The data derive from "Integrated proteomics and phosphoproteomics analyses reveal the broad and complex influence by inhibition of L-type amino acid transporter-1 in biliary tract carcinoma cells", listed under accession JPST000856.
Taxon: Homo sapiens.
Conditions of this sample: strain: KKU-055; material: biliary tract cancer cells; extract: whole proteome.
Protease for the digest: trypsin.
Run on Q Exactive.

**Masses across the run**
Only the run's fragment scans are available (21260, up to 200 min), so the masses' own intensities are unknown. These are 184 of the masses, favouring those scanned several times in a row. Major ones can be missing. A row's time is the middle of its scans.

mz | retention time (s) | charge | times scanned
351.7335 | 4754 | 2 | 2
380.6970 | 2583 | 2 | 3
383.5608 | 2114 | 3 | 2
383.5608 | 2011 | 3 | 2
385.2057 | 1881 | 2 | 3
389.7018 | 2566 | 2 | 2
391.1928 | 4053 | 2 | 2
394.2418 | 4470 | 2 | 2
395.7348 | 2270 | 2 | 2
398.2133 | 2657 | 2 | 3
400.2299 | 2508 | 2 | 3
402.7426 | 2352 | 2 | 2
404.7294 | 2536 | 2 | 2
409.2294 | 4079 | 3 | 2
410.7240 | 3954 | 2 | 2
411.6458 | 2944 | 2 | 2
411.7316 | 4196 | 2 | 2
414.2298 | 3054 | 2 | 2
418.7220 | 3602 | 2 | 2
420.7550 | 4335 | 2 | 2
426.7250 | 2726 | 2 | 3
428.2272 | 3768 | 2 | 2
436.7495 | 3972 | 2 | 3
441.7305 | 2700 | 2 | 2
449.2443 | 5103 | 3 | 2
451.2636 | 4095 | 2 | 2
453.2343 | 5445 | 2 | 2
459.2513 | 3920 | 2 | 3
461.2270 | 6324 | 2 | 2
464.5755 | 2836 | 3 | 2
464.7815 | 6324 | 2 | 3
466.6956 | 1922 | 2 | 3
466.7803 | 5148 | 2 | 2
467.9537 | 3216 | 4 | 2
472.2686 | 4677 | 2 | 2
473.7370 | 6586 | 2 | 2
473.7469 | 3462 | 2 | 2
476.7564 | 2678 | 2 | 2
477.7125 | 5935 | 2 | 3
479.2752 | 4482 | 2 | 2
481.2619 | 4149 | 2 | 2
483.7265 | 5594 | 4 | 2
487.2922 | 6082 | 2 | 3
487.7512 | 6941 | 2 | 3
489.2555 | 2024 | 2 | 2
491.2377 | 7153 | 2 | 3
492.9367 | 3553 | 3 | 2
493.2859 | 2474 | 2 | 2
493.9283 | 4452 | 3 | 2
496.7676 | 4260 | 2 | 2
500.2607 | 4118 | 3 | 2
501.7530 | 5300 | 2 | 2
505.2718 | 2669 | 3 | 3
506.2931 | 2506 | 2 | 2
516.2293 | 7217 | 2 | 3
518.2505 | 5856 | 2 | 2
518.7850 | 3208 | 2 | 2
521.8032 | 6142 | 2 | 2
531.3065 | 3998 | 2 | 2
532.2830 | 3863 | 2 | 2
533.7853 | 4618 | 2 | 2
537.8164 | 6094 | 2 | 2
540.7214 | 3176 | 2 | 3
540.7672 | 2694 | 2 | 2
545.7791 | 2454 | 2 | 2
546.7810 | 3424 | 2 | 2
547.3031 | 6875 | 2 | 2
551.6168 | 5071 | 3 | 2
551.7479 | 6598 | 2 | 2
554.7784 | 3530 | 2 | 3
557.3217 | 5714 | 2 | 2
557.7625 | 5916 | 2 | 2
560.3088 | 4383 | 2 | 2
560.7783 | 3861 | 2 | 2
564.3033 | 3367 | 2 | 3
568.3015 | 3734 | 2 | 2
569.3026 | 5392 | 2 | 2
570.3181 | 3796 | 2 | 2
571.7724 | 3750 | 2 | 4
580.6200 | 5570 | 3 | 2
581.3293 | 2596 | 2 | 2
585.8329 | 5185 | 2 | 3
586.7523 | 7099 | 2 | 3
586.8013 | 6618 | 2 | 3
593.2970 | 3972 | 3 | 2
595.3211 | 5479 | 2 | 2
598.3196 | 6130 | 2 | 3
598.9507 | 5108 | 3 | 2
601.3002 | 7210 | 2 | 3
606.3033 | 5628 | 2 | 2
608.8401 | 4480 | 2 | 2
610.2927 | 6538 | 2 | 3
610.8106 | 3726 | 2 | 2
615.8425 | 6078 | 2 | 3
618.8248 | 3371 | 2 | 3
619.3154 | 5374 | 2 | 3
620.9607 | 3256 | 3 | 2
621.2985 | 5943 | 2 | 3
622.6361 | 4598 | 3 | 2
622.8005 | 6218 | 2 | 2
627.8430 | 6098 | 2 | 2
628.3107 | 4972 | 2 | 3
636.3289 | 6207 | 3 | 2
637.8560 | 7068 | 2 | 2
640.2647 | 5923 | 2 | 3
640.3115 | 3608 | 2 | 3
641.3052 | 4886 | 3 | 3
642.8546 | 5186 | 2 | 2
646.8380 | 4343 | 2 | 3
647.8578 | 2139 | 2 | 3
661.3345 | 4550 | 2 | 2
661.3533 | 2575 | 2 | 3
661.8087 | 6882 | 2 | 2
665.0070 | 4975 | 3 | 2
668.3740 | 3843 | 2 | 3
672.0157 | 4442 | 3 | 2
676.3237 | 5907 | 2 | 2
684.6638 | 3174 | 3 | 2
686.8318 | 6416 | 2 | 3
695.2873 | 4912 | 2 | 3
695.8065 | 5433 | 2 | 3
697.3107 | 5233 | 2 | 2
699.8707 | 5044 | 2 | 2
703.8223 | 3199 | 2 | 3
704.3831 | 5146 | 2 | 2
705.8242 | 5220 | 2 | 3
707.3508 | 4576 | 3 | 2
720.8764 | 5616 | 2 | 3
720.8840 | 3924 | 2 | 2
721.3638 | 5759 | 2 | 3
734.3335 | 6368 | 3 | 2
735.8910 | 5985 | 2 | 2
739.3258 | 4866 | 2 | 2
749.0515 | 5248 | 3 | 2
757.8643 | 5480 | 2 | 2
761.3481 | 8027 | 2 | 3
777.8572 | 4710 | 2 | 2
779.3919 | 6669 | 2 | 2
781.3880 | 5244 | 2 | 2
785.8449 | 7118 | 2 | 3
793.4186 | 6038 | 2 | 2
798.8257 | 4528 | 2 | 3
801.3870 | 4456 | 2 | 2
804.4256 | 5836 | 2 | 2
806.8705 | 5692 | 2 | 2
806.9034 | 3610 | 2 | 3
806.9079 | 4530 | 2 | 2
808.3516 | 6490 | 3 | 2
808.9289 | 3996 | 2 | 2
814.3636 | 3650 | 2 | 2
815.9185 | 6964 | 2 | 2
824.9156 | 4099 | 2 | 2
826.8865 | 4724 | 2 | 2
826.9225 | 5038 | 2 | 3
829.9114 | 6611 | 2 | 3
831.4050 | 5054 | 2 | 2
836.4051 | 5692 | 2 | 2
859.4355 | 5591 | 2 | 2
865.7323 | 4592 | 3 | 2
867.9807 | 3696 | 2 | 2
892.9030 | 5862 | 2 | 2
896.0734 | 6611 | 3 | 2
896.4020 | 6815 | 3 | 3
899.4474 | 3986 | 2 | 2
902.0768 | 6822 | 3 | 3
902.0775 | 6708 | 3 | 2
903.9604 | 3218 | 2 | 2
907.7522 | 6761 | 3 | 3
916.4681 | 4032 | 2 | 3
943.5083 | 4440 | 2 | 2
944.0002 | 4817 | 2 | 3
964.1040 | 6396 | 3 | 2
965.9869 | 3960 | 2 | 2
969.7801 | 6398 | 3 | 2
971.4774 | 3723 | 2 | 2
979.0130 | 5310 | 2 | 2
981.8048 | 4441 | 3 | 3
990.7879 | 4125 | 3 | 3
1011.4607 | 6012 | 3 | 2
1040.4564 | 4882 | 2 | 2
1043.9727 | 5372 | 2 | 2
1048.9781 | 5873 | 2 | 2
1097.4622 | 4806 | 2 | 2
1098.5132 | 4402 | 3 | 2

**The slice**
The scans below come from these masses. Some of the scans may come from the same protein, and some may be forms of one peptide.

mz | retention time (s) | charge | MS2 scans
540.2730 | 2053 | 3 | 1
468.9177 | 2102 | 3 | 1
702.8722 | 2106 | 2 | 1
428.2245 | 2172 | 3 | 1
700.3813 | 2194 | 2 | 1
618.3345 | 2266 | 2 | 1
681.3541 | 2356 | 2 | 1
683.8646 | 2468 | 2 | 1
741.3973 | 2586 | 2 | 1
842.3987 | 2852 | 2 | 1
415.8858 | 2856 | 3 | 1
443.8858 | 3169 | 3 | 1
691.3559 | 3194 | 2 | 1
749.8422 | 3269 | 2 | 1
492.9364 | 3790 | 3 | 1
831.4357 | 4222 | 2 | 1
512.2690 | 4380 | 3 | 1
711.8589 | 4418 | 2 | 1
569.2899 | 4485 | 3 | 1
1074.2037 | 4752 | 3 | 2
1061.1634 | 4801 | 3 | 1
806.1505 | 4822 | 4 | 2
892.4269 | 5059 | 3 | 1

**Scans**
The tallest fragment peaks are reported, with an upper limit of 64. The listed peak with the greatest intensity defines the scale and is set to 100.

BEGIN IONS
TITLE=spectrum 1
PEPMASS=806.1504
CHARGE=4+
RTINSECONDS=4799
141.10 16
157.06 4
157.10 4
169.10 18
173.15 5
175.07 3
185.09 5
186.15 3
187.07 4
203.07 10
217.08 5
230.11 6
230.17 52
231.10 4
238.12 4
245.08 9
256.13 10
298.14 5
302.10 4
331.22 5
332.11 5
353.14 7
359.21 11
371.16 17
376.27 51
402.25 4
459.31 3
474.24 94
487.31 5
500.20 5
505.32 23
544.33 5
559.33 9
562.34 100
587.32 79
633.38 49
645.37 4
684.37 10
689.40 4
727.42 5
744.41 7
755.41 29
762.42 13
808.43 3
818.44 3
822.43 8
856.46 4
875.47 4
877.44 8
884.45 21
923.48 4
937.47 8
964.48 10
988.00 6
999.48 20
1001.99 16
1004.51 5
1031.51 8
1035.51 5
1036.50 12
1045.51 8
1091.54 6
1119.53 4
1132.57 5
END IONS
Fragment ions: 376.27 -> y1 | 505.32 -> y2 | 562.34 -> y3 | 633.38 -> y4 | 762.42 -> y5 | 877.44 -> y6 | 964.48 -> y7 | 1035.51 -> y8 | 1132.57 -> y9 | 359.21 -> b1 | 474.24 -> b2 | 587.32 -> b3 | 684.37 -> b4 | 755.41 -> b5 | 884.45 -> b6 | 999.48 -> b7 | 822.43 -> b11++ | 937.47 -> b13++ | 1001.99 -> b14++ | 1045.51 -> b15++ | 487.31 -> y2-H2O | 544.33 -> y3-H2O | 744.41 -> y5-H2O | 1036.50 -> b15-H2O++ | 331.22 -> a1 | 559.33 -> a3 | 727.42 -> a5 | 856.46 -> a6 | 141.10 -> int PA-CO | 157.10 -> int SP-CO | 169.10 -> int PA | 175.07 -> int SD-CO | 185.09 -> int SP | 187.07 -> int GE | 203.07 -> int SD | 217.08 -> int ES | 231.10 -> int ET | 238.12 -> int SPA-H2O | 245.08 -> int EN(deam) | 256.13 -> int SPA | 298.14 -> int PAE | 302.10 -> int EN(deam)G | 332.11 -> int SDE | 371.16 -> int PASD | 459.31 -> int TK(tmt) | 500.20 -> int PASDE | 645.37 -> int GETK(tmt) | 689.40 -> int ETK(tmt)T | 230.17 -> cleaved tag
Sequences that fit: {"(tmt)-EDLPAEN(deam)GETK(tmt)TEESPASDEAGEK(tmt)": "99%"}
Protein: Non-histone chromosomal protein HMG-14 (HMGN1, P05114)

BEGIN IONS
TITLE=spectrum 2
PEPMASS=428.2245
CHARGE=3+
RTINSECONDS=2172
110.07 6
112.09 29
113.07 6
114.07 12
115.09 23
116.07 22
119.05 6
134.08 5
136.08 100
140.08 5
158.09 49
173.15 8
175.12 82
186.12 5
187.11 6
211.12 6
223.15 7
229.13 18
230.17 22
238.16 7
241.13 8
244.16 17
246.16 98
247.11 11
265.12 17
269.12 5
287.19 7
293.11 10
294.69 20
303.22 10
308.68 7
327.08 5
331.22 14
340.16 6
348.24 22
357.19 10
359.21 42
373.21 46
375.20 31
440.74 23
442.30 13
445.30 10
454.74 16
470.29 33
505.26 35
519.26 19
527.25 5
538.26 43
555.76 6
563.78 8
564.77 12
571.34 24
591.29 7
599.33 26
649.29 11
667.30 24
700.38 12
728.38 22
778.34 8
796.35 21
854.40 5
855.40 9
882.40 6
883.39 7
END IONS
Fragment ions: 175.12 -> y1 | 246.16 -> y2 | 375.20 -> y3 | 538.26 -> y4 | 667.30 -> y5 | 796.35 -> y6 | 331.22 -> b1 | 244.16 -> b2++ | 308.68 -> b3++ | 373.21 -> b4++ | 454.74 -> b5++ | 519.26 -> b6++ | 158.09 -> y1-NH3 | 229.13 -> y2-NH3 | 357.19 -> y3-H2O | 649.29 -> y5-H2O | 778.34 -> y6-H2O | 470.29 -> b2-NH3 | 599.33 -> b3-NH3 | 728.38 -> b4-NH3 | 303.22 -> a1 | 265.12 -> int EY-CO | 293.11 -> int EY | 112.09 -> immonium R-NH3 | 136.08 -> immonium Y | 230.17 -> cleaved tag
Sequences that fit: {"(tmt)-TREEYEAR": "99%"}
Protein: Tyrosine-protein kinase BAZ1B (BAZ1B, Q9UIG0)

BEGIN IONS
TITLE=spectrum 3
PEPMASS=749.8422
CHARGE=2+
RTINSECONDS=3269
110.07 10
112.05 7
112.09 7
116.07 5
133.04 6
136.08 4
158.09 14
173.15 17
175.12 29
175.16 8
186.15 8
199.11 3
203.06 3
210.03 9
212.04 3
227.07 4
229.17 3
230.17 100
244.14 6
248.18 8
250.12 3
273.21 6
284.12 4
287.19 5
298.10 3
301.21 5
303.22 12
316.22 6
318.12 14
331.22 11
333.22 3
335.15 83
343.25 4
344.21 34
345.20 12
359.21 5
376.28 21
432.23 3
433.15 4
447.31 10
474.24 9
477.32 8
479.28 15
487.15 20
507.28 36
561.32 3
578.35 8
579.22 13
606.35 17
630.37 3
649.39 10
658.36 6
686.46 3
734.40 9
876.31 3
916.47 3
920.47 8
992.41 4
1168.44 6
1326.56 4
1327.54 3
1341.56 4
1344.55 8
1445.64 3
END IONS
Fragment ions: 175.12 -> y1 | 335.15 -> y2 | 579.22 -> y4 | 992.41 -> y8 | 344.21 -> b1 | 507.28 -> b2 | 606.35 -> b3 | 734.40 -> b4 | 920.47 -> b6 | 158.09 -> y1-NH3 | 318.12 -> y2-NH3 | 433.15 -> y3-NH3 | 876.31 -> y7-NH3 | 316.22 -> a1 | 479.28 -> a2 | 578.35 -> a3 | 112.09 -> immonium R-NH3 | 133.04 -> immonium C(cam) | 136.08 -> immonium Y | 230.17 -> cleaved tag
Sequences that fit: {"(tmt)-NYVQADEDC(cam)R": "99%"}
Protein: Probable helicase with zinc finger domain (HELZ, P42694)

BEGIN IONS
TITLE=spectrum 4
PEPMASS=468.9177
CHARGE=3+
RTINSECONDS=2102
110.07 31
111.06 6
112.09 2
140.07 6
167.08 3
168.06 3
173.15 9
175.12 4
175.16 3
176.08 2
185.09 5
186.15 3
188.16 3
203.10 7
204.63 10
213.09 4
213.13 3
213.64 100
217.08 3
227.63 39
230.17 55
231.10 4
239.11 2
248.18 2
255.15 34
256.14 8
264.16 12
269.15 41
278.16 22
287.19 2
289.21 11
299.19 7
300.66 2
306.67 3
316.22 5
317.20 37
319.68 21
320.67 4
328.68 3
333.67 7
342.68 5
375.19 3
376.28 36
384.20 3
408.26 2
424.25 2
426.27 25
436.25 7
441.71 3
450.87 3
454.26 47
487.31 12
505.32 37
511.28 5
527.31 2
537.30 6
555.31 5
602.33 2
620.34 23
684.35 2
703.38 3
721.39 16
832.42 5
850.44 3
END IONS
Fragment ions: 376.28 -> y1 | 505.32 -> y2 | 620.34 -> y3 | 721.39 -> y4 | 850.44 -> y5 | 317.20 -> b1 | 454.26 -> b2 | 227.63 -> b2++ | 555.31 -> b3 | 278.16 -> b3++ | 684.35 -> b4 | 342.68 -> b4++ | 487.31 -> y2-H2O | 602.33 -> y3-H2O | 703.38 -> y4-H2O | 832.42 -> y5-H2O | 436.25 -> b2-H2O | 537.30 -> b3-H2O | 269.15 -> b3-H2O++ | 333.67 -> b4-H2O++ | 384.20 -> b5-H2O++ | 441.71 -> b6-H2O++ | 289.21 -> a1 | 426.27 -> a2 | 527.31 -> a3 | 203.10 -> int TE-CO | 213.09 -> int TE-H2O | 217.08 -> int TD | 231.10 -> int TE | 239.11 -> int HT | 110.07 -> immonium H | 230.17 -> cleaved tag
Sequences that fit: {"(tmt)-SHTETDEK(tmt)": "99%"}
Protein: PHD finger protein 21A (PHF21A, Q96BD5)

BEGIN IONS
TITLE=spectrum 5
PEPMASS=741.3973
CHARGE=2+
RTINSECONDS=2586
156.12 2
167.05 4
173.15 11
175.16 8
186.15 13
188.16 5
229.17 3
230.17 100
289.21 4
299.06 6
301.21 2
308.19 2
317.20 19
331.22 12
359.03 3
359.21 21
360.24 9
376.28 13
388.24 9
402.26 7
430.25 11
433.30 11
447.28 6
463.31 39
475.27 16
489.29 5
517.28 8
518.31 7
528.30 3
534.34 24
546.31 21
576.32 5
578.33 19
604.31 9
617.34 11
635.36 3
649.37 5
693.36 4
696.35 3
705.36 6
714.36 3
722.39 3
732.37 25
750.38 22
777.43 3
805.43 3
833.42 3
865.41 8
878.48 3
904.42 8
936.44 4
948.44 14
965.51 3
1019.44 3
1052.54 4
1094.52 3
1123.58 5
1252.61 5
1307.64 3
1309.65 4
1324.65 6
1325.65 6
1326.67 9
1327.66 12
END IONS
Fragment ions: 376.28 -> y1 | 433.30 -> y2 | 534.34 -> y3 | 649.37 -> y4 | 777.43 -> y5 | 878.48 -> y6 | 965.51 -> y7 | 1052.54 -> y8 | 1123.58 -> y9 | 359.21 -> b1 | 430.25 -> b2 | 517.28 -> b3 | 604.31 -> b4 | 705.36 -> b5 | 833.42 -> b6 | 948.44 -> b7 | 331.22 -> a1 | 402.26 -> a2 | 489.29 -> a3 | 576.32 -> a4 | 805.43 -> a6 | 230.17 -> cleaved tag
Sequences that fit: {"(tmt)-EASSTQDTGK(tmt)": "99%"}
Protein: Tyrosine-protein kinase CSK (CSK, P41240)

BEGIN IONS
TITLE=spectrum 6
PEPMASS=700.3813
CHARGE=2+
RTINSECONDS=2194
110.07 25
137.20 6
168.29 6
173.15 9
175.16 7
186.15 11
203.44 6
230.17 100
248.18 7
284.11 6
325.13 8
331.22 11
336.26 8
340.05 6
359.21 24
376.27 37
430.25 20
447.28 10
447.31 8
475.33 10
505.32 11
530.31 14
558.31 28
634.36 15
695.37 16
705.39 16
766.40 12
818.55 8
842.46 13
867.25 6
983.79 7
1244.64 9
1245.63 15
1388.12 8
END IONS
Fragment ions: 376.27 -> y1 | 505.32 -> y2 | 634.36 -> y3 | 705.39 -> y4 | 842.46 -> y5 | 359.21 -> b1 | 430.25 -> b2 | 558.31 -> b3 | 695.37 -> b4 | 766.40 -> b5 | 331.22 -> a1 | 530.31 -> a3 | 110.07 -> immonium H | 230.17 -> cleaved tag
Sequences that fit: {"(tmt)-EAQHAEEK(tmt)": "99%"}
Protein: Protein bicaudal D homolog 2 (BICD2, Q8TD16)

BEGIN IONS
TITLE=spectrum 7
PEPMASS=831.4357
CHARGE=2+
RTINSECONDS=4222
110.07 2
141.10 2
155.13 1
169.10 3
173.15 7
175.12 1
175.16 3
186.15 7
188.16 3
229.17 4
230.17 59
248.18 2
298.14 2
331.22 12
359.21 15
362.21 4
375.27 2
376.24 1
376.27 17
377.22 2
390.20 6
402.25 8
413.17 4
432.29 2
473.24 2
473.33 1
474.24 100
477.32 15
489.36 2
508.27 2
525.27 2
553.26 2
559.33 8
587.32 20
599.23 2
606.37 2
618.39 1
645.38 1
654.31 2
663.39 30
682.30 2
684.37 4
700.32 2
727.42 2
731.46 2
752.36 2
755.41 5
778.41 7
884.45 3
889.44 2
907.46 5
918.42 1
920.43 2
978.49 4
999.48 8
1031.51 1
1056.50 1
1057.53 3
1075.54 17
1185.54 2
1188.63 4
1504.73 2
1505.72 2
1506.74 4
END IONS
Against scan 1, this peptide measures about 1559.72 Da lighter. Recurring here: scan 1's b1, b2, b3, b4, b5, b6, b7 and y1.
Fragment ions: 376.27 -> y1 | 477.32 -> y2 | 606.37 -> y3 | 663.39 -> y4 | 778.41 -> y5 | 907.46 -> y6 | 978.49 -> y7 | 1075.54 -> y8 | 1188.63 -> y9 | 359.21 -> b1 | 474.24 -> b2 | 587.32 -> b3 | 684.37 -> b4 | 755.41 -> b5 | 884.45 -> b6 | 999.48 -> b7 | 1056.50 -> b8 | 1185.54 -> b9 | 645.38 -> y4-H2O | 889.44 -> y6-H2O | 1057.53 -> y8-H2O | 331.22 -> a1 | 559.33 -> a3 | 727.42 -> a5 | 141.10 -> int PA-CO | 169.10 -> int PA | 298.14 -> int PAE | 413.17 -> int PAEN(deam) | 599.23 -> int PAEN(deam)GE | 230.17 -> cleaved tag
Sequences that fit: {"(tmt)-EDLPAEN(deam)GETK(tmt)": "99%"}
Protein: Non-histone chromosomal protein HMG-14 (HMGN1, P05114)

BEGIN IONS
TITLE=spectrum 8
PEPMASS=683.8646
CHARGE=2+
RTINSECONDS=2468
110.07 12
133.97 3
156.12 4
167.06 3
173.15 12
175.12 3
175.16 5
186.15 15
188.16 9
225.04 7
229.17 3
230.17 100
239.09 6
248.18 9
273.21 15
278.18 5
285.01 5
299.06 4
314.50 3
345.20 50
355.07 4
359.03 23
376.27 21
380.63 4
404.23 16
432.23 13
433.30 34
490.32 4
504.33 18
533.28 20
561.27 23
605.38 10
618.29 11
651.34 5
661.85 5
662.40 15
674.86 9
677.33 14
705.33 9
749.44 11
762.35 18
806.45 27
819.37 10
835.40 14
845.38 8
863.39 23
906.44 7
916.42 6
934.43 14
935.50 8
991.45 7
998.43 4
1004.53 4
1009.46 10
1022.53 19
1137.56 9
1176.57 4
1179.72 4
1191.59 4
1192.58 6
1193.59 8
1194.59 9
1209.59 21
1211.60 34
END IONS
Fragment ions: 376.27 -> y1 | 433.30 -> y2 | 504.33 -> y3 | 605.38 -> y4 | 662.40 -> y5 | 749.44 -> y6 | 806.45 -> y7 | 935.50 -> y8 | 1022.53 -> y9 | 345.20 -> b1 | 432.23 -> b2 | 561.27 -> b3 | 618.29 -> b4 | 705.33 -> b5 | 762.35 -> b6 | 863.39 -> b7 | 934.43 -> b8 | 991.45 -> b9 | 1004.53 -> y9-H2O | 845.38 -> b7-H2O | 916.42 -> b8-H2O | 404.23 -> a2 | 533.28 -> a3 | 677.33 -> a5 | 835.40 -> a7 | 906.44 -> a8 | 674.86 -> prec-H2O++ | 230.17 -> cleaved tag
Sequences that fit: {"(tmt)-DSEGSGTAGK(tmt)": "99%"}
Protein: Intersectin-1 (ITSN1, Q15811)

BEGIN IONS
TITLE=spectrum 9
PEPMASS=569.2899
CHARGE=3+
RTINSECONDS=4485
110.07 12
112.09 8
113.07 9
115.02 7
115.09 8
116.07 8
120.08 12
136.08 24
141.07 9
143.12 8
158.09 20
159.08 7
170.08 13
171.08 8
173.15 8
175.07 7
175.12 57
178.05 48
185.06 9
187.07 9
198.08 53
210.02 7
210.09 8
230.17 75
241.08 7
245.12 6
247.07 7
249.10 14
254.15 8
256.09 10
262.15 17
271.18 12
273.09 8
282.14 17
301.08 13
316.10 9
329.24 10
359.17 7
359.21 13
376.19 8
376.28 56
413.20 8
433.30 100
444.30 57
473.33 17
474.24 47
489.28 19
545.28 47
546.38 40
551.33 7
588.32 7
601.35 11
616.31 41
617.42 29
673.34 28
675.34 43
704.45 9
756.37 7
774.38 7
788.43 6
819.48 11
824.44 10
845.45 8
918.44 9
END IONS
Fragment ions: 175.12 -> y1 | 262.15 -> y2 | 376.19 -> y3 | 489.28 -> y4 | 675.34 -> y6 | 788.43 -> y7 | 845.45 -> y8 | 359.21 -> b1 | 474.24 -> b2 | 545.28 -> b3 | 616.31 -> b4 | 673.34 -> b5 | 774.38 -> b6 | 918.44 -> b8 | 158.09 -> y1-NH3 | 245.12 -> y2-NH3 | 359.17 -> y3-NH3 | 756.37 -> b6-H2O | 588.32 -> a4 | 112.09 -> immonium R-NH3 | 230.17 -> cleaved tag
Sequences that fit: {"(tmt)-EDAAGTSGLGELNSR": "99%"}
Protein: G patch domain-containing protein 4 (GPATCH4, Q5T3I0)

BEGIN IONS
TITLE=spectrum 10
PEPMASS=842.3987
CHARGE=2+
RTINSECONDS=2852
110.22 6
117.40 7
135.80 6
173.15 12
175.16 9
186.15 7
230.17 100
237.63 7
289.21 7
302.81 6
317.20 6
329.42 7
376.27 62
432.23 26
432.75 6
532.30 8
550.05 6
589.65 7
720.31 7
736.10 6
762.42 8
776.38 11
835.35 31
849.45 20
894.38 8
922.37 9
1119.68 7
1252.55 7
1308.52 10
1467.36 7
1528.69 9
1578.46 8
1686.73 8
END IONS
Fragment ions: 376.27 -> y1 | 762.42 -> y5 | 849.45 -> y6 | 317.20 -> b1 | 432.23 -> b2 | 720.31 -> b5 | 835.35 -> b6 | 922.37 -> b7 | 1308.52 -> b11 | 289.21 -> a1 | 894.38 -> a7 | 230.17 -> cleaved tag
Sequences that fit: {"(tmt)-SDGAC(cam)DSPSSDK(tmt)": "99%"}
Protein: Tyrosine-protein kinase BAZ1B (BAZ1B, Q9UIG0)

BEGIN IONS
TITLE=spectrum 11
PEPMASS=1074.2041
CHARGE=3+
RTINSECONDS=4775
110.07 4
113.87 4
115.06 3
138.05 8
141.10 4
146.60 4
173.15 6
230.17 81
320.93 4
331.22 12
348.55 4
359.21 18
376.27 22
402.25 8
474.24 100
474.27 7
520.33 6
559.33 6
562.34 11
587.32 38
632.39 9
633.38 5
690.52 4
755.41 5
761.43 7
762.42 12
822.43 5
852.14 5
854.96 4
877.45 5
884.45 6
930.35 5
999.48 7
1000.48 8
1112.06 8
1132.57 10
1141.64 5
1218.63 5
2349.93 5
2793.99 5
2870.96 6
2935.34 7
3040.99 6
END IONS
Against scan 1, the neutral mass is about 0.98 Da lighter. Shared peaks include that scan's b5, b6, y1, y3, y4, y5, y6 and y9.
Fragment ions: 376.27 -> y1 | 562.34 -> y3 | 633.38 -> y4 | 762.42 -> y5 | 877.45 -> y6 | 1132.57 -> y9 | 1112.06 -> y17++ | 359.21 -> b1 | 474.24 -> b2 | 587.32 -> b3 | 755.41 -> b5 | 884.45 -> b6 | 331.22 -> a1 | 559.33 -> a3 | 230.17 -> cleaved tag
Sequences that fit: {"(tmt)-EDLPAENGETK(tmt)TEESPASDEAGEK(tmt)": "99%"}
Protein: Non-histone chromosomal protein HMG-14 (HMGN1, P05114)

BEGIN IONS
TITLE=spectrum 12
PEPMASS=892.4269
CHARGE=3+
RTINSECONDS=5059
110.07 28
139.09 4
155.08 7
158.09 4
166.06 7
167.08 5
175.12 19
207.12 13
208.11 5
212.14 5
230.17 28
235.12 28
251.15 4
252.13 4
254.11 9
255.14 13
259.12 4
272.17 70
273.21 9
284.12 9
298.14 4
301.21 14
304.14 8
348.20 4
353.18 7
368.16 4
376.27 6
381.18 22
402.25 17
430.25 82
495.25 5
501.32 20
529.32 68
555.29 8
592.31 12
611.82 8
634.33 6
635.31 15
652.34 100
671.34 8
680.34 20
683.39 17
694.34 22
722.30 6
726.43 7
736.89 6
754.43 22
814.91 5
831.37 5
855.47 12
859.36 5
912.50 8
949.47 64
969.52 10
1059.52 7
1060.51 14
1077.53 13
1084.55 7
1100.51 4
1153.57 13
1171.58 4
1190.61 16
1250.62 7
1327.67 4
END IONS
Fragment ions: 175.12 -> y1 | 272.17 -> y2 | 555.29 -> y5 | 652.34 -> y6 | 949.47 -> y9 | 1077.53 -> y10 | 1190.61 -> y11 | 1327.67 -> y12 | 301.21 -> b1 | 430.25 -> b2 | 529.32 -> b3 | 683.39 -> b5 | 754.43 -> b6 | 855.47 -> b7 | 912.50 -> b8 | 969.52 -> b9 | 1084.55 -> b10 | 158.09 -> y1-NH3 | 255.14 -> y2-NH3 | 634.33 -> y6-H2O | 635.31 -> y6-NH3 | 1059.52 -> y10-H2O | 1060.51 -> y10-NH3 | 1153.57 -> b11-H3PO4 | 1250.62 -> b12-H3PO4 | 694.34 -> b13-H3PO4++ | 814.91 -> b15-H3PO4++ | 1100.51 -> b20-H2O++ | 273.21 -> a1 | 402.25 -> a2 | 501.32 -> a3 | 726.43 -> a6 | 155.08 -> int PG | 207.12 -> int PH-CO | 235.12 -> int PH | 251.15 -> int HL | 252.13 -> int PPG | 284.12 -> int PGE | 298.14 -> int PAE | 348.20 -> int PHL | 381.18 -> int EPPG | 110.07 -> immonium H | 230.17 -> cleaved tag
Sequences that fit: {"(tmt)-AEVPGATGGDS(ph)PHLQPAEPPGEPR": "99%"}
Protein: Myelin expression factor 2 (MYEF2, Q9P2K5)

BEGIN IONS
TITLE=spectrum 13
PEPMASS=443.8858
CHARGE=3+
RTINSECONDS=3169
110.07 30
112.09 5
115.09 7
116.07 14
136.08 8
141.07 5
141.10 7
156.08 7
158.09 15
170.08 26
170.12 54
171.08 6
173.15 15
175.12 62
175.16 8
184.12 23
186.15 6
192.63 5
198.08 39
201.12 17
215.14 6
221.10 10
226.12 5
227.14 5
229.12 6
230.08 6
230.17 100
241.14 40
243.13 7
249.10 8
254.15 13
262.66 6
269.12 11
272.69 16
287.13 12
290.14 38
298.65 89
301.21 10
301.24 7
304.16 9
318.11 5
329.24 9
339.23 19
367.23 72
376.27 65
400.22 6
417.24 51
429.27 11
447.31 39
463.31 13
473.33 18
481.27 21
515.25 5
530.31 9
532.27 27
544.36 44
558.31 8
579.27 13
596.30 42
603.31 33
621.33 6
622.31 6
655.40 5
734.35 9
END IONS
Fragment ions: 175.12 -> y1 | 304.16 -> y2 | 417.24 -> y3 | 532.27 -> y4 | 603.31 -> y5 | 734.35 -> y6 | 367.23 -> b1 | 184.12 -> b1++ | 481.27 -> b2 | 241.14 -> b2++ | 596.30 -> b3 | 298.65 -> b3++ | 158.09 -> y1-NH3 | 287.13 -> y2-NH3 | 400.22 -> y3-NH3 | 515.25 -> y4-NH3 | 579.27 -> b3-NH3 | 290.14 -> b3-NH3++ | 339.23 -> a1 | 201.12 -> int DL-CO | 215.14 -> int LE-CO | 229.12 -> int DL | 230.08 -> int ND | 243.13 -> int LE | 318.11 -> int DMA | 110.07 -> immonium H | 112.09 -> immonium R-NH3 | 230.17 -> cleaved tag
Sequences that fit: {"(tmt)-HNDMADLER": "99%"}
Protein: Serine palmitoyltransferase 1 (SPTLC1, O15269)

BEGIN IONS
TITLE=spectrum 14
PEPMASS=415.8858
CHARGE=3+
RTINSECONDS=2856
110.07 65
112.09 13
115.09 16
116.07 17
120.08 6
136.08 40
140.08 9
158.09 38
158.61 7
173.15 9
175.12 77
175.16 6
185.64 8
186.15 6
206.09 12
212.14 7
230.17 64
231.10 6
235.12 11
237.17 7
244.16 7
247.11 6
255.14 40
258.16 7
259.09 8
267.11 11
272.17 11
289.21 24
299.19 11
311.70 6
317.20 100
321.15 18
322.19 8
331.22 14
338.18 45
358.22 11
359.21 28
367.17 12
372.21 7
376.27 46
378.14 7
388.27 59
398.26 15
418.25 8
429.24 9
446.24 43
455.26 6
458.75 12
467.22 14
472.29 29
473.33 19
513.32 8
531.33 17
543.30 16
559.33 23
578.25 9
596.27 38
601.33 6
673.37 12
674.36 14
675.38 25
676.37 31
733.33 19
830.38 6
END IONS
Fragment ions: 175.12 -> y1 | 338.18 -> y2 | 467.22 -> y3 | 596.27 -> y4 | 733.33 -> y5 | 367.17 -> y5++ | 830.38 -> y6 | 317.20 -> b1 | 513.32 -> b3 | 158.09 -> y1-NH3 | 321.15 -> y2-NH3 | 578.25 -> y4-H2O | 398.26 -> b2-H2O | 289.21 -> a1 | 388.27 -> a2 | 231.10 -> int EE-CO | 235.12 -> int PH | 259.09 -> int EE | 267.11 -> int HE | 110.07 -> immonium H | 112.09 -> immonium R-NH3 | 136.08 -> immonium Y | 230.17 -> cleaved tag
Sequences that fit: {"(tmt)-SVPHEEYR": "99%"}
Protein: Myelin expression factor 2 (MYEF2, Q9P2K5)

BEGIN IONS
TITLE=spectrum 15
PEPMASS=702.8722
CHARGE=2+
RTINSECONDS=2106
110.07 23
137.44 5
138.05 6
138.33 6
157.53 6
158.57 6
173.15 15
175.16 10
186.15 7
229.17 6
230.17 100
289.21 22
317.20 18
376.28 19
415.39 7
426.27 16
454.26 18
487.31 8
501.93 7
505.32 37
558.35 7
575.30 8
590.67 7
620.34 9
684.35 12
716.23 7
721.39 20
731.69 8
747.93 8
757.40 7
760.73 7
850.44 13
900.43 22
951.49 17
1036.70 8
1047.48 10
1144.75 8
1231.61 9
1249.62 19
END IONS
The same neutral mass as scan 4, in a different charge state and at about the same time. Shared peaks include scan 4's b1, b2, b4, y1, y2, y3, y4 and y5.
Fragment ions: 376.28 -> y1 | 505.32 -> y2 | 620.34 -> y3 | 721.39 -> y4 | 850.44 -> y5 | 951.49 -> y6 | 317.20 -> b1 | 454.26 -> b2 | 684.35 -> b4 | 900.43 -> b6 | 487.31 -> y2-H2O | 289.21 -> a1 | 426.27 -> a2 | 110.07 -> immonium H | 230.17 -> cleaved tag
Sequences that fit: {"(tmt)-SHTETDEK(tmt)": "99%"}
Protein: PHD finger protein 21A (PHF21A, Q96BD5)

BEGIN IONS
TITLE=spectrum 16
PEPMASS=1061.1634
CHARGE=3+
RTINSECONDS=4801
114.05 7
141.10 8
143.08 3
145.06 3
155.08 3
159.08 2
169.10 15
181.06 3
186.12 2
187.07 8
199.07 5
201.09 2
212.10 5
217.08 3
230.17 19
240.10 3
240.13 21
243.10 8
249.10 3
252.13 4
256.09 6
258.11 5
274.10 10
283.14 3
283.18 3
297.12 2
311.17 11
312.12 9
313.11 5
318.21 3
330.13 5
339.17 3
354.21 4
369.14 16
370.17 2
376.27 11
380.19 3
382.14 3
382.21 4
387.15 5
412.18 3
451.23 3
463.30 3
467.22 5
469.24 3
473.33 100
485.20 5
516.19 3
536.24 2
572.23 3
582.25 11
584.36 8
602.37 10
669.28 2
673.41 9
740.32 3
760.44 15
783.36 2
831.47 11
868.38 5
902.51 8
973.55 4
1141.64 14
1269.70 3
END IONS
Fragment ions: 376.27 -> y1 | 473.33 -> y2 | 602.37 -> y3 | 673.41 -> y4 | 760.44 -> y5 | 831.47 -> y6 | 902.51 -> y7 | 973.55 -> y8 | 1141.64 -> y10 | 1269.70 -> y12 | 114.05 -> b1 | 243.10 -> b2 | 330.13 -> b3 | 387.15 -> b4 | 516.19 -> b5 | 584.36 -> y3-H2O | 312.12 -> b3-H2O | 369.14 -> b4-H2O | 141.10 -> int AP-CO | 143.08 -> int AA | 145.06 -> int SG | 155.08 -> int GP | 159.08 -> int SA | 169.10 -> int AP | 187.07 -> int GE | 199.07 -> int ES-H2O | 201.09 -> int AE | 212.10 -> int GGP | 217.08 -> int ES | 240.10 -> int GAE-H2O | 240.13 -> int APA | 252.13 -> int GPP | 256.09 -> int ESG-H2O | 258.11 -> int GAE | 274.10 -> int ESG | 311.17 -> int APAA | 339.17 -> int PPGS | 370.17 -> int PGSQ | 382.21 -> int PAAAA | 467.22 -> int PPGSQ | 469.24 -> int PAAAAS | 485.20 -> int PGSQD | 572.23 -> int PGSQDS | 582.25 -> int PPGSQD | 230.17 -> cleaved tag
Sequences that fit: {"(ac)-AESGESGGPPGSQDSAAGAEGAGAPAAAASAEPK(tmt)": "90%"}
Protein: Ubiquilin-1 (UBQLN1, Q9UMX0)

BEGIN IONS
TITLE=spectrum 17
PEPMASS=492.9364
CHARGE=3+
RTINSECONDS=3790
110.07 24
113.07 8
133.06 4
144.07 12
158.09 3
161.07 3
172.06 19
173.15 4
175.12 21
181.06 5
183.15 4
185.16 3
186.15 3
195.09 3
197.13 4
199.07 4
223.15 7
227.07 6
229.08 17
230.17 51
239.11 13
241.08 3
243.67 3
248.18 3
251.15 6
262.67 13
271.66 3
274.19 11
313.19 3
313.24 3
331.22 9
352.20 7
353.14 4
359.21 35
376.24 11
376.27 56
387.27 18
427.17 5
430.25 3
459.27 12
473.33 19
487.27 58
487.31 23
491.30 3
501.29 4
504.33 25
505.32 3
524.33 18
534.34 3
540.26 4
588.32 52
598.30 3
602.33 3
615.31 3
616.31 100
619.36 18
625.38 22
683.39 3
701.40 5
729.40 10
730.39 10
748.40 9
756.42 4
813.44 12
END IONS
Fragment ions: 376.27 -> y1 | 504.33 -> y2 | 619.36 -> y3 | 748.40 -> y4 | 359.21 -> b1 | 487.27 -> b2 | 616.31 -> b3 | 729.40 -> b4 | 487.31 -> y2-NH3 | 602.33 -> y3-NH3 | 730.39 -> y4-H2O | 598.30 -> b3-H2O | 331.22 -> a1 | 459.27 -> a2 | 588.32 -> a3 | 701.40 -> a4 | 230.17 -> cleaved tag
Sequences that fit: {"(tmt)-EQEIEDQK(tmt)": "99%"}
Protein: Serine palmitoyltransferase 1 (SPTLC1, O15269)

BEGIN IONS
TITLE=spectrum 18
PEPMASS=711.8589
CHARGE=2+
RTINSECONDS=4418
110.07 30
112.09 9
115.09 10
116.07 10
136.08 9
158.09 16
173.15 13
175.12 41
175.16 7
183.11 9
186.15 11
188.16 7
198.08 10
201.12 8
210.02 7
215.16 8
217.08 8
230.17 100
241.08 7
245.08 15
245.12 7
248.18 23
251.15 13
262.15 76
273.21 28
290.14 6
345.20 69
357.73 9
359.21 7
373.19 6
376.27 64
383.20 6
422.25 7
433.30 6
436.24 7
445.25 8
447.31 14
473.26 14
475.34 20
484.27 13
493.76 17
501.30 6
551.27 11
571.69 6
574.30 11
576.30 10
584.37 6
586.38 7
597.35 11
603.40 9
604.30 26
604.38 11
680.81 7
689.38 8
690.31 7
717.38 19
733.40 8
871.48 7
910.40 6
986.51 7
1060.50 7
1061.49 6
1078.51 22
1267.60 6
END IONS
Fragment ions: 175.12 -> y1 | 262.15 -> y2 | 1078.51 -> y9 | 345.20 -> b1 | 473.26 -> b2 | 604.30 -> b3 | 717.38 -> b4 | 158.09 -> y1-NH3 | 245.12 -> y2-NH3 | 1060.50 -> y9-H2O | 1061.49 -> y9-NH3 | 445.25 -> a2 | 576.30 -> a3 | 689.38 -> a4 | 373.19 -> int QML | 112.09 -> immonium R-NH3 | 230.17 -> cleaved tag
Sequences that fit: {"(tmt)-N(deam)QMLISEDSR": "99%"}
Protein: Inactive tyrosine-protein kinase 7 (PTK7, Q13308)

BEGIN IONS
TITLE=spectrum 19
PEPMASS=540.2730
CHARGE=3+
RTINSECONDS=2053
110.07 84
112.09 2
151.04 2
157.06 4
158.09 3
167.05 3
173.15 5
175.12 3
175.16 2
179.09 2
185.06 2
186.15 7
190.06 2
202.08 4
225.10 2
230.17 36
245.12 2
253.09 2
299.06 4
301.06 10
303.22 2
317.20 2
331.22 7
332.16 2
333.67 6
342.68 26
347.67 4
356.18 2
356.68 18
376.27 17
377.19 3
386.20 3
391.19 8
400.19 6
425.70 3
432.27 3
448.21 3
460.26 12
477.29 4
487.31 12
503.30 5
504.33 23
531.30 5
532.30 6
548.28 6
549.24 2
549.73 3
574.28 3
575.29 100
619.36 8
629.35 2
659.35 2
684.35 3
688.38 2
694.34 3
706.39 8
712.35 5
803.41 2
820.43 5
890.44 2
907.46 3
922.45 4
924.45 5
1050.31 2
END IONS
Fragment ions: 376.27 -> y1 | 504.33 -> y2 | 619.36 -> y3 | 706.39 -> y4 | 820.43 -> y5 | 907.46 -> y6 | 331.22 -> b1 | 460.26 -> b2 | 575.29 -> b3 | 712.35 -> b4 | 356.68 -> b4++ | 400.19 -> b5++ | 487.31 -> y2-NH3 | 688.38 -> y4-H2O | 803.41 -> y5-NH3 | 890.44 -> y6-NH3 | 694.34 -> b4-H2O | 347.67 -> b4-H2O++ | 391.19 -> b5-H2O++ | 448.21 -> b6-H2O++ | 549.24 -> b8-H2O++ | 549.73 -> b8-NH3++ | 303.22 -> a1 | 432.27 -> a2 | 684.35 -> a4 | 202.08 -> int SN | 225.10 -> int HS | 253.09 -> int DH | 110.07 -> immonium H | 230.17 -> cleaved tag
Sequences that fit: {"(tmt)-TEDHSNSDQK(tmt)": "99%"}
Protein: Hormone-sensitive lipase (LIPE, Q05469)

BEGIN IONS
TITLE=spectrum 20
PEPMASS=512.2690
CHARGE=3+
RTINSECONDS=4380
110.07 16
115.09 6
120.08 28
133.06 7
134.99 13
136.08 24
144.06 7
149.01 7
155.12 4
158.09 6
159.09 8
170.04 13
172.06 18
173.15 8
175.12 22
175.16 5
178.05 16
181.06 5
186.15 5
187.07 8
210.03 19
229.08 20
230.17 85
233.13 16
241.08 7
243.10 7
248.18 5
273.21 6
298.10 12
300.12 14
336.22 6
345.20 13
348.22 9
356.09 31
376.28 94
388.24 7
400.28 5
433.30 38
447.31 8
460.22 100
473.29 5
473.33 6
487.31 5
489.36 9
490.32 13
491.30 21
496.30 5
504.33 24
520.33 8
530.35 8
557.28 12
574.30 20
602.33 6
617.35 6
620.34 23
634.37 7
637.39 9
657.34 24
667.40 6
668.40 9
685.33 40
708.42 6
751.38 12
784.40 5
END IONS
Fragment ions: 376.28 -> y1 | 491.30 -> y2 | 620.34 -> y3 | 751.38 -> y4 | 345.20 -> b1 | 460.22 -> b2 | 557.28 -> b3 | 685.33 -> b4 | 784.40 -> b5 | 473.29 -> y2-H2O | 602.33 -> y3-H2O | 657.34 -> a4 | 230.17 -> cleaved tag
Sequences that fit: {"(tmt)-DDPQVMEDK(tmt)": "90%"}
Protein: Proline-rich protein 3 (PRR3, P79522)

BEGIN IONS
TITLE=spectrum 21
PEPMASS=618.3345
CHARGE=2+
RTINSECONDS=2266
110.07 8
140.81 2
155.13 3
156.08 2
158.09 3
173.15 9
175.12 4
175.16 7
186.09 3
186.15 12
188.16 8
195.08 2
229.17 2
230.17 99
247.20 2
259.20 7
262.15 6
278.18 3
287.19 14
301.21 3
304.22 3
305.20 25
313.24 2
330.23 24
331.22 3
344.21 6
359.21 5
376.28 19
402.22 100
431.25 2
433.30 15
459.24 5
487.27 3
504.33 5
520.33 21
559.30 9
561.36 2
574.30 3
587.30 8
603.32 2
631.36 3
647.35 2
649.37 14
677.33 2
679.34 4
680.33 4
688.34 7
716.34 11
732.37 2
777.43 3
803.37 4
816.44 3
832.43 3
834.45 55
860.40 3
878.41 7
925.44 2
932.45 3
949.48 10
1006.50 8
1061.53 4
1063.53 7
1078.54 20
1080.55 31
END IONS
Fragment ions: 376.28 -> y1 | 433.30 -> y2 | 520.33 -> y3 | 649.37 -> y4 | 777.43 -> y5 | 834.45 -> y6 | 949.48 -> y7 | 287.19 -> b1 | 402.22 -> b2 | 459.24 -> b3 | 587.30 -> b4 | 716.34 -> b5 | 803.37 -> b6 | 631.36 -> y4-H2O | 816.44 -> y6-H2O | 932.45 -> y7-NH3 | 259.20 -> a1 | 431.25 -> a3 | 559.30 -> a4 | 688.34 -> a5 | 158.09 -> int GQ-CO | 186.09 -> int GQ | 230.17 -> cleaved tag
Sequences that fit: {"(tmt)-GN(deam)GQESGK(tmt)": "99%"}
Protein: Rab3 GTPase-activating protein catalytic subunit (RAB3GAP1, Q15042)

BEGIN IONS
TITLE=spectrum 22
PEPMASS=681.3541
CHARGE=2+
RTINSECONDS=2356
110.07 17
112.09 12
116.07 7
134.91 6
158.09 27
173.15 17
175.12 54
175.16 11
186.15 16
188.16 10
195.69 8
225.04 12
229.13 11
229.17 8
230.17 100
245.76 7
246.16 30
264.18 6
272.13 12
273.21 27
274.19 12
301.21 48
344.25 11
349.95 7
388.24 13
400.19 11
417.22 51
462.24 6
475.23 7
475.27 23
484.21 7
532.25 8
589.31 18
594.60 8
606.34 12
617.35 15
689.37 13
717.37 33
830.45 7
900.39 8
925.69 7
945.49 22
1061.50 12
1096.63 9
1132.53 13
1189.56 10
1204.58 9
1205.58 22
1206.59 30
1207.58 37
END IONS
Fragment ions: 175.12 -> y1 | 417.22 -> y3 | 532.25 -> y4 | 1061.50 -> y9 | 301.21 -> b1 | 388.24 -> b2 | 475.27 -> b3 | 589.31 -> b4 | 717.37 -> b5 | 830.45 -> b6 | 945.49 -> b7 | 158.09 -> y1-NH3 | 272.13 -> y2-NH3 | 400.19 -> y3-NH3 | 273.21 -> a1 | 689.37 -> a5 | 112.09 -> immonium R-NH3 | 230.17 -> cleaved tag
Sequences that fit: {"(tmt)-ASSNQIDQNR": "99%"}
Protein: Tetratricopeptide repeat protein 14 (TTC14, Q96N46)

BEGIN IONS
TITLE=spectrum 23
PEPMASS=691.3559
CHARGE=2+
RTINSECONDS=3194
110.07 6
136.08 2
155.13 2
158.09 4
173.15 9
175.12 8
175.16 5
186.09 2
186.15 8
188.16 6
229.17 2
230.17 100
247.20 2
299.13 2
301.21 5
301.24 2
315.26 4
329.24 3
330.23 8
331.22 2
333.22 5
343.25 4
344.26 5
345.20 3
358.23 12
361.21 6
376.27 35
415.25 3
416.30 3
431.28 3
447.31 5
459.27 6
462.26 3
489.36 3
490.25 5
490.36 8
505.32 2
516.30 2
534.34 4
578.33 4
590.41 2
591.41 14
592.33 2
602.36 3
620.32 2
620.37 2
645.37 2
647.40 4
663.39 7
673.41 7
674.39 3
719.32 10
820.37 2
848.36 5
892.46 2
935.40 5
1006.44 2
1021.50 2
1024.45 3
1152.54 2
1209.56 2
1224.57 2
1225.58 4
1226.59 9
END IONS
Fragment ions: 376.27 -> y1 | 447.31 -> y2 | 534.34 -> y3 | 663.39 -> y4 | 892.46 -> y6 | 1021.50 -> y7 | 361.21 -> b1 | 490.25 -> b2 | 719.32 -> b4 | 848.36 -> b5 | 935.40 -> b6 | 1006.44 -> b7 | 645.37 -> y4-H2O | 333.22 -> a1 | 462.26 -> a2 | 820.37 -> a5 | 230.17 -> cleaved tag
Sequences that fit: {"(tmt)-MENDESAK(tmt)": "99%"}
Protein: Myelin expression factor 2 (MYEF2, Q9P2K5)

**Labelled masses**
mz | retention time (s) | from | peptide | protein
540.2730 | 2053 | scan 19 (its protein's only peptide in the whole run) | (tmt)-TEDHSNSDQK(tmt) | LIPE (rests on one peptide)
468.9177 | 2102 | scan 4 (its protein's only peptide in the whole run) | (tmt)-SHTETDEK(tmt) | PHF21A (rests on one peptide)
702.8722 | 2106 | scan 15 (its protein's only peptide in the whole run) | (tmt)-SHTETDEK(tmt) | PHF21A (rests on one peptide)
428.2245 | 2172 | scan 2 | (tmt)-TREEYEAR | BAZ1B
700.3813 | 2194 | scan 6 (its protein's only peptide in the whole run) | (tmt)-EAQHAEEK(tmt) | BICD2 (rests on one peptide)
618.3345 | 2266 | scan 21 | (tmt)-GN(deam)GQESGK(tmt) | RAB3GAP1
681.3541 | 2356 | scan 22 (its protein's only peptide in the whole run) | (tmt)-ASSNQIDQNR | TTC14 (rests on one peptide)
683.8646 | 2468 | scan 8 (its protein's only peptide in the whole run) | (tmt)-DSEGSGTAGK(tmt) | ITSN1 (rests on one peptide)
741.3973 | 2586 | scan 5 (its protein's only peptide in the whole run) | (tmt)-EASSTQDTGK(tmt) | CSK (rests on one peptide)
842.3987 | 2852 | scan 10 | (tmt)-SDGAC(cam)DSPSSDK(tmt) | BAZ1B
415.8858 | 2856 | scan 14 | (tmt)-SVPHEEYR | MYEF2
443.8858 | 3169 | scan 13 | (tmt)-HNDMADLER | SPTLC1
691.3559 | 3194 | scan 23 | (tmt)-MENDESAK(tmt) | MYEF2
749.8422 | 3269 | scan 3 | (tmt)-NYVQADEDC(cam)R | HELZ
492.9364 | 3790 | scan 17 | (tmt)-EQEIEDQK(tmt) | SPTLC1
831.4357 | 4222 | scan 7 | (tmt)-EDLPAEN(deam)GETK(tmt) | HMGN1
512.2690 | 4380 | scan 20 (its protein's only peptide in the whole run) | (tmt)-DDPQVMEDK(tmt) | PRR3 (rests on one peptide)
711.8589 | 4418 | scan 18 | (tmt)-N(deam)QMLISEDSR | PTK7
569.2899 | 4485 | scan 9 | (tmt)-EDAAGTSGLGELNSR | GPATCH4
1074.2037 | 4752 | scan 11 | (tmt)-EDLPAENGETK(tmt)TEESPASDEAGEK(tmt) | HMGN1
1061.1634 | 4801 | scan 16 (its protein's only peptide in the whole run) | (ac)-AESGESGGPPGSQDSAAGAEGAGAPAAAASAEPK(tmt) | UBQLN1 (rests on one peptide)
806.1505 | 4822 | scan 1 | (tmt)-EDLPAEN(deam)GETK(tmt)TEESPASDEAGEK(tmt) | HMGN1
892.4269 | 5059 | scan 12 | (tmt)-AEVPGATGGDS(ph)PHLQPAEPPGEPR | MYEF2

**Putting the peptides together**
- Scans 1, 7 and 11: 2 peptides of Non-histone chromosomal protein HMG-14 (HMGN1, P05114). These scans cover residues 72-95 of its 100 residues.
- Scans 2 and 10: 2 peptides of Tyrosine-protein kinase BAZ1B (BAZ1B, Q9UIG0). These scans cover residues 34-41 and 152-163 of its 1483 residues.
- Scans 12, 14 and 23: 3 peptides of Myelin expression factor 2 (MYEF2, Q9P2K5). These scans cover residues 7-30, 54-61 and 311-318 of its 600 residues.
- Scans 13 and 17: 2 peptides of Serine palmitoyltransferase 1 (SPTLC1, O15269). These scans cover residues 211-219 and 223-230 of its 473 residues.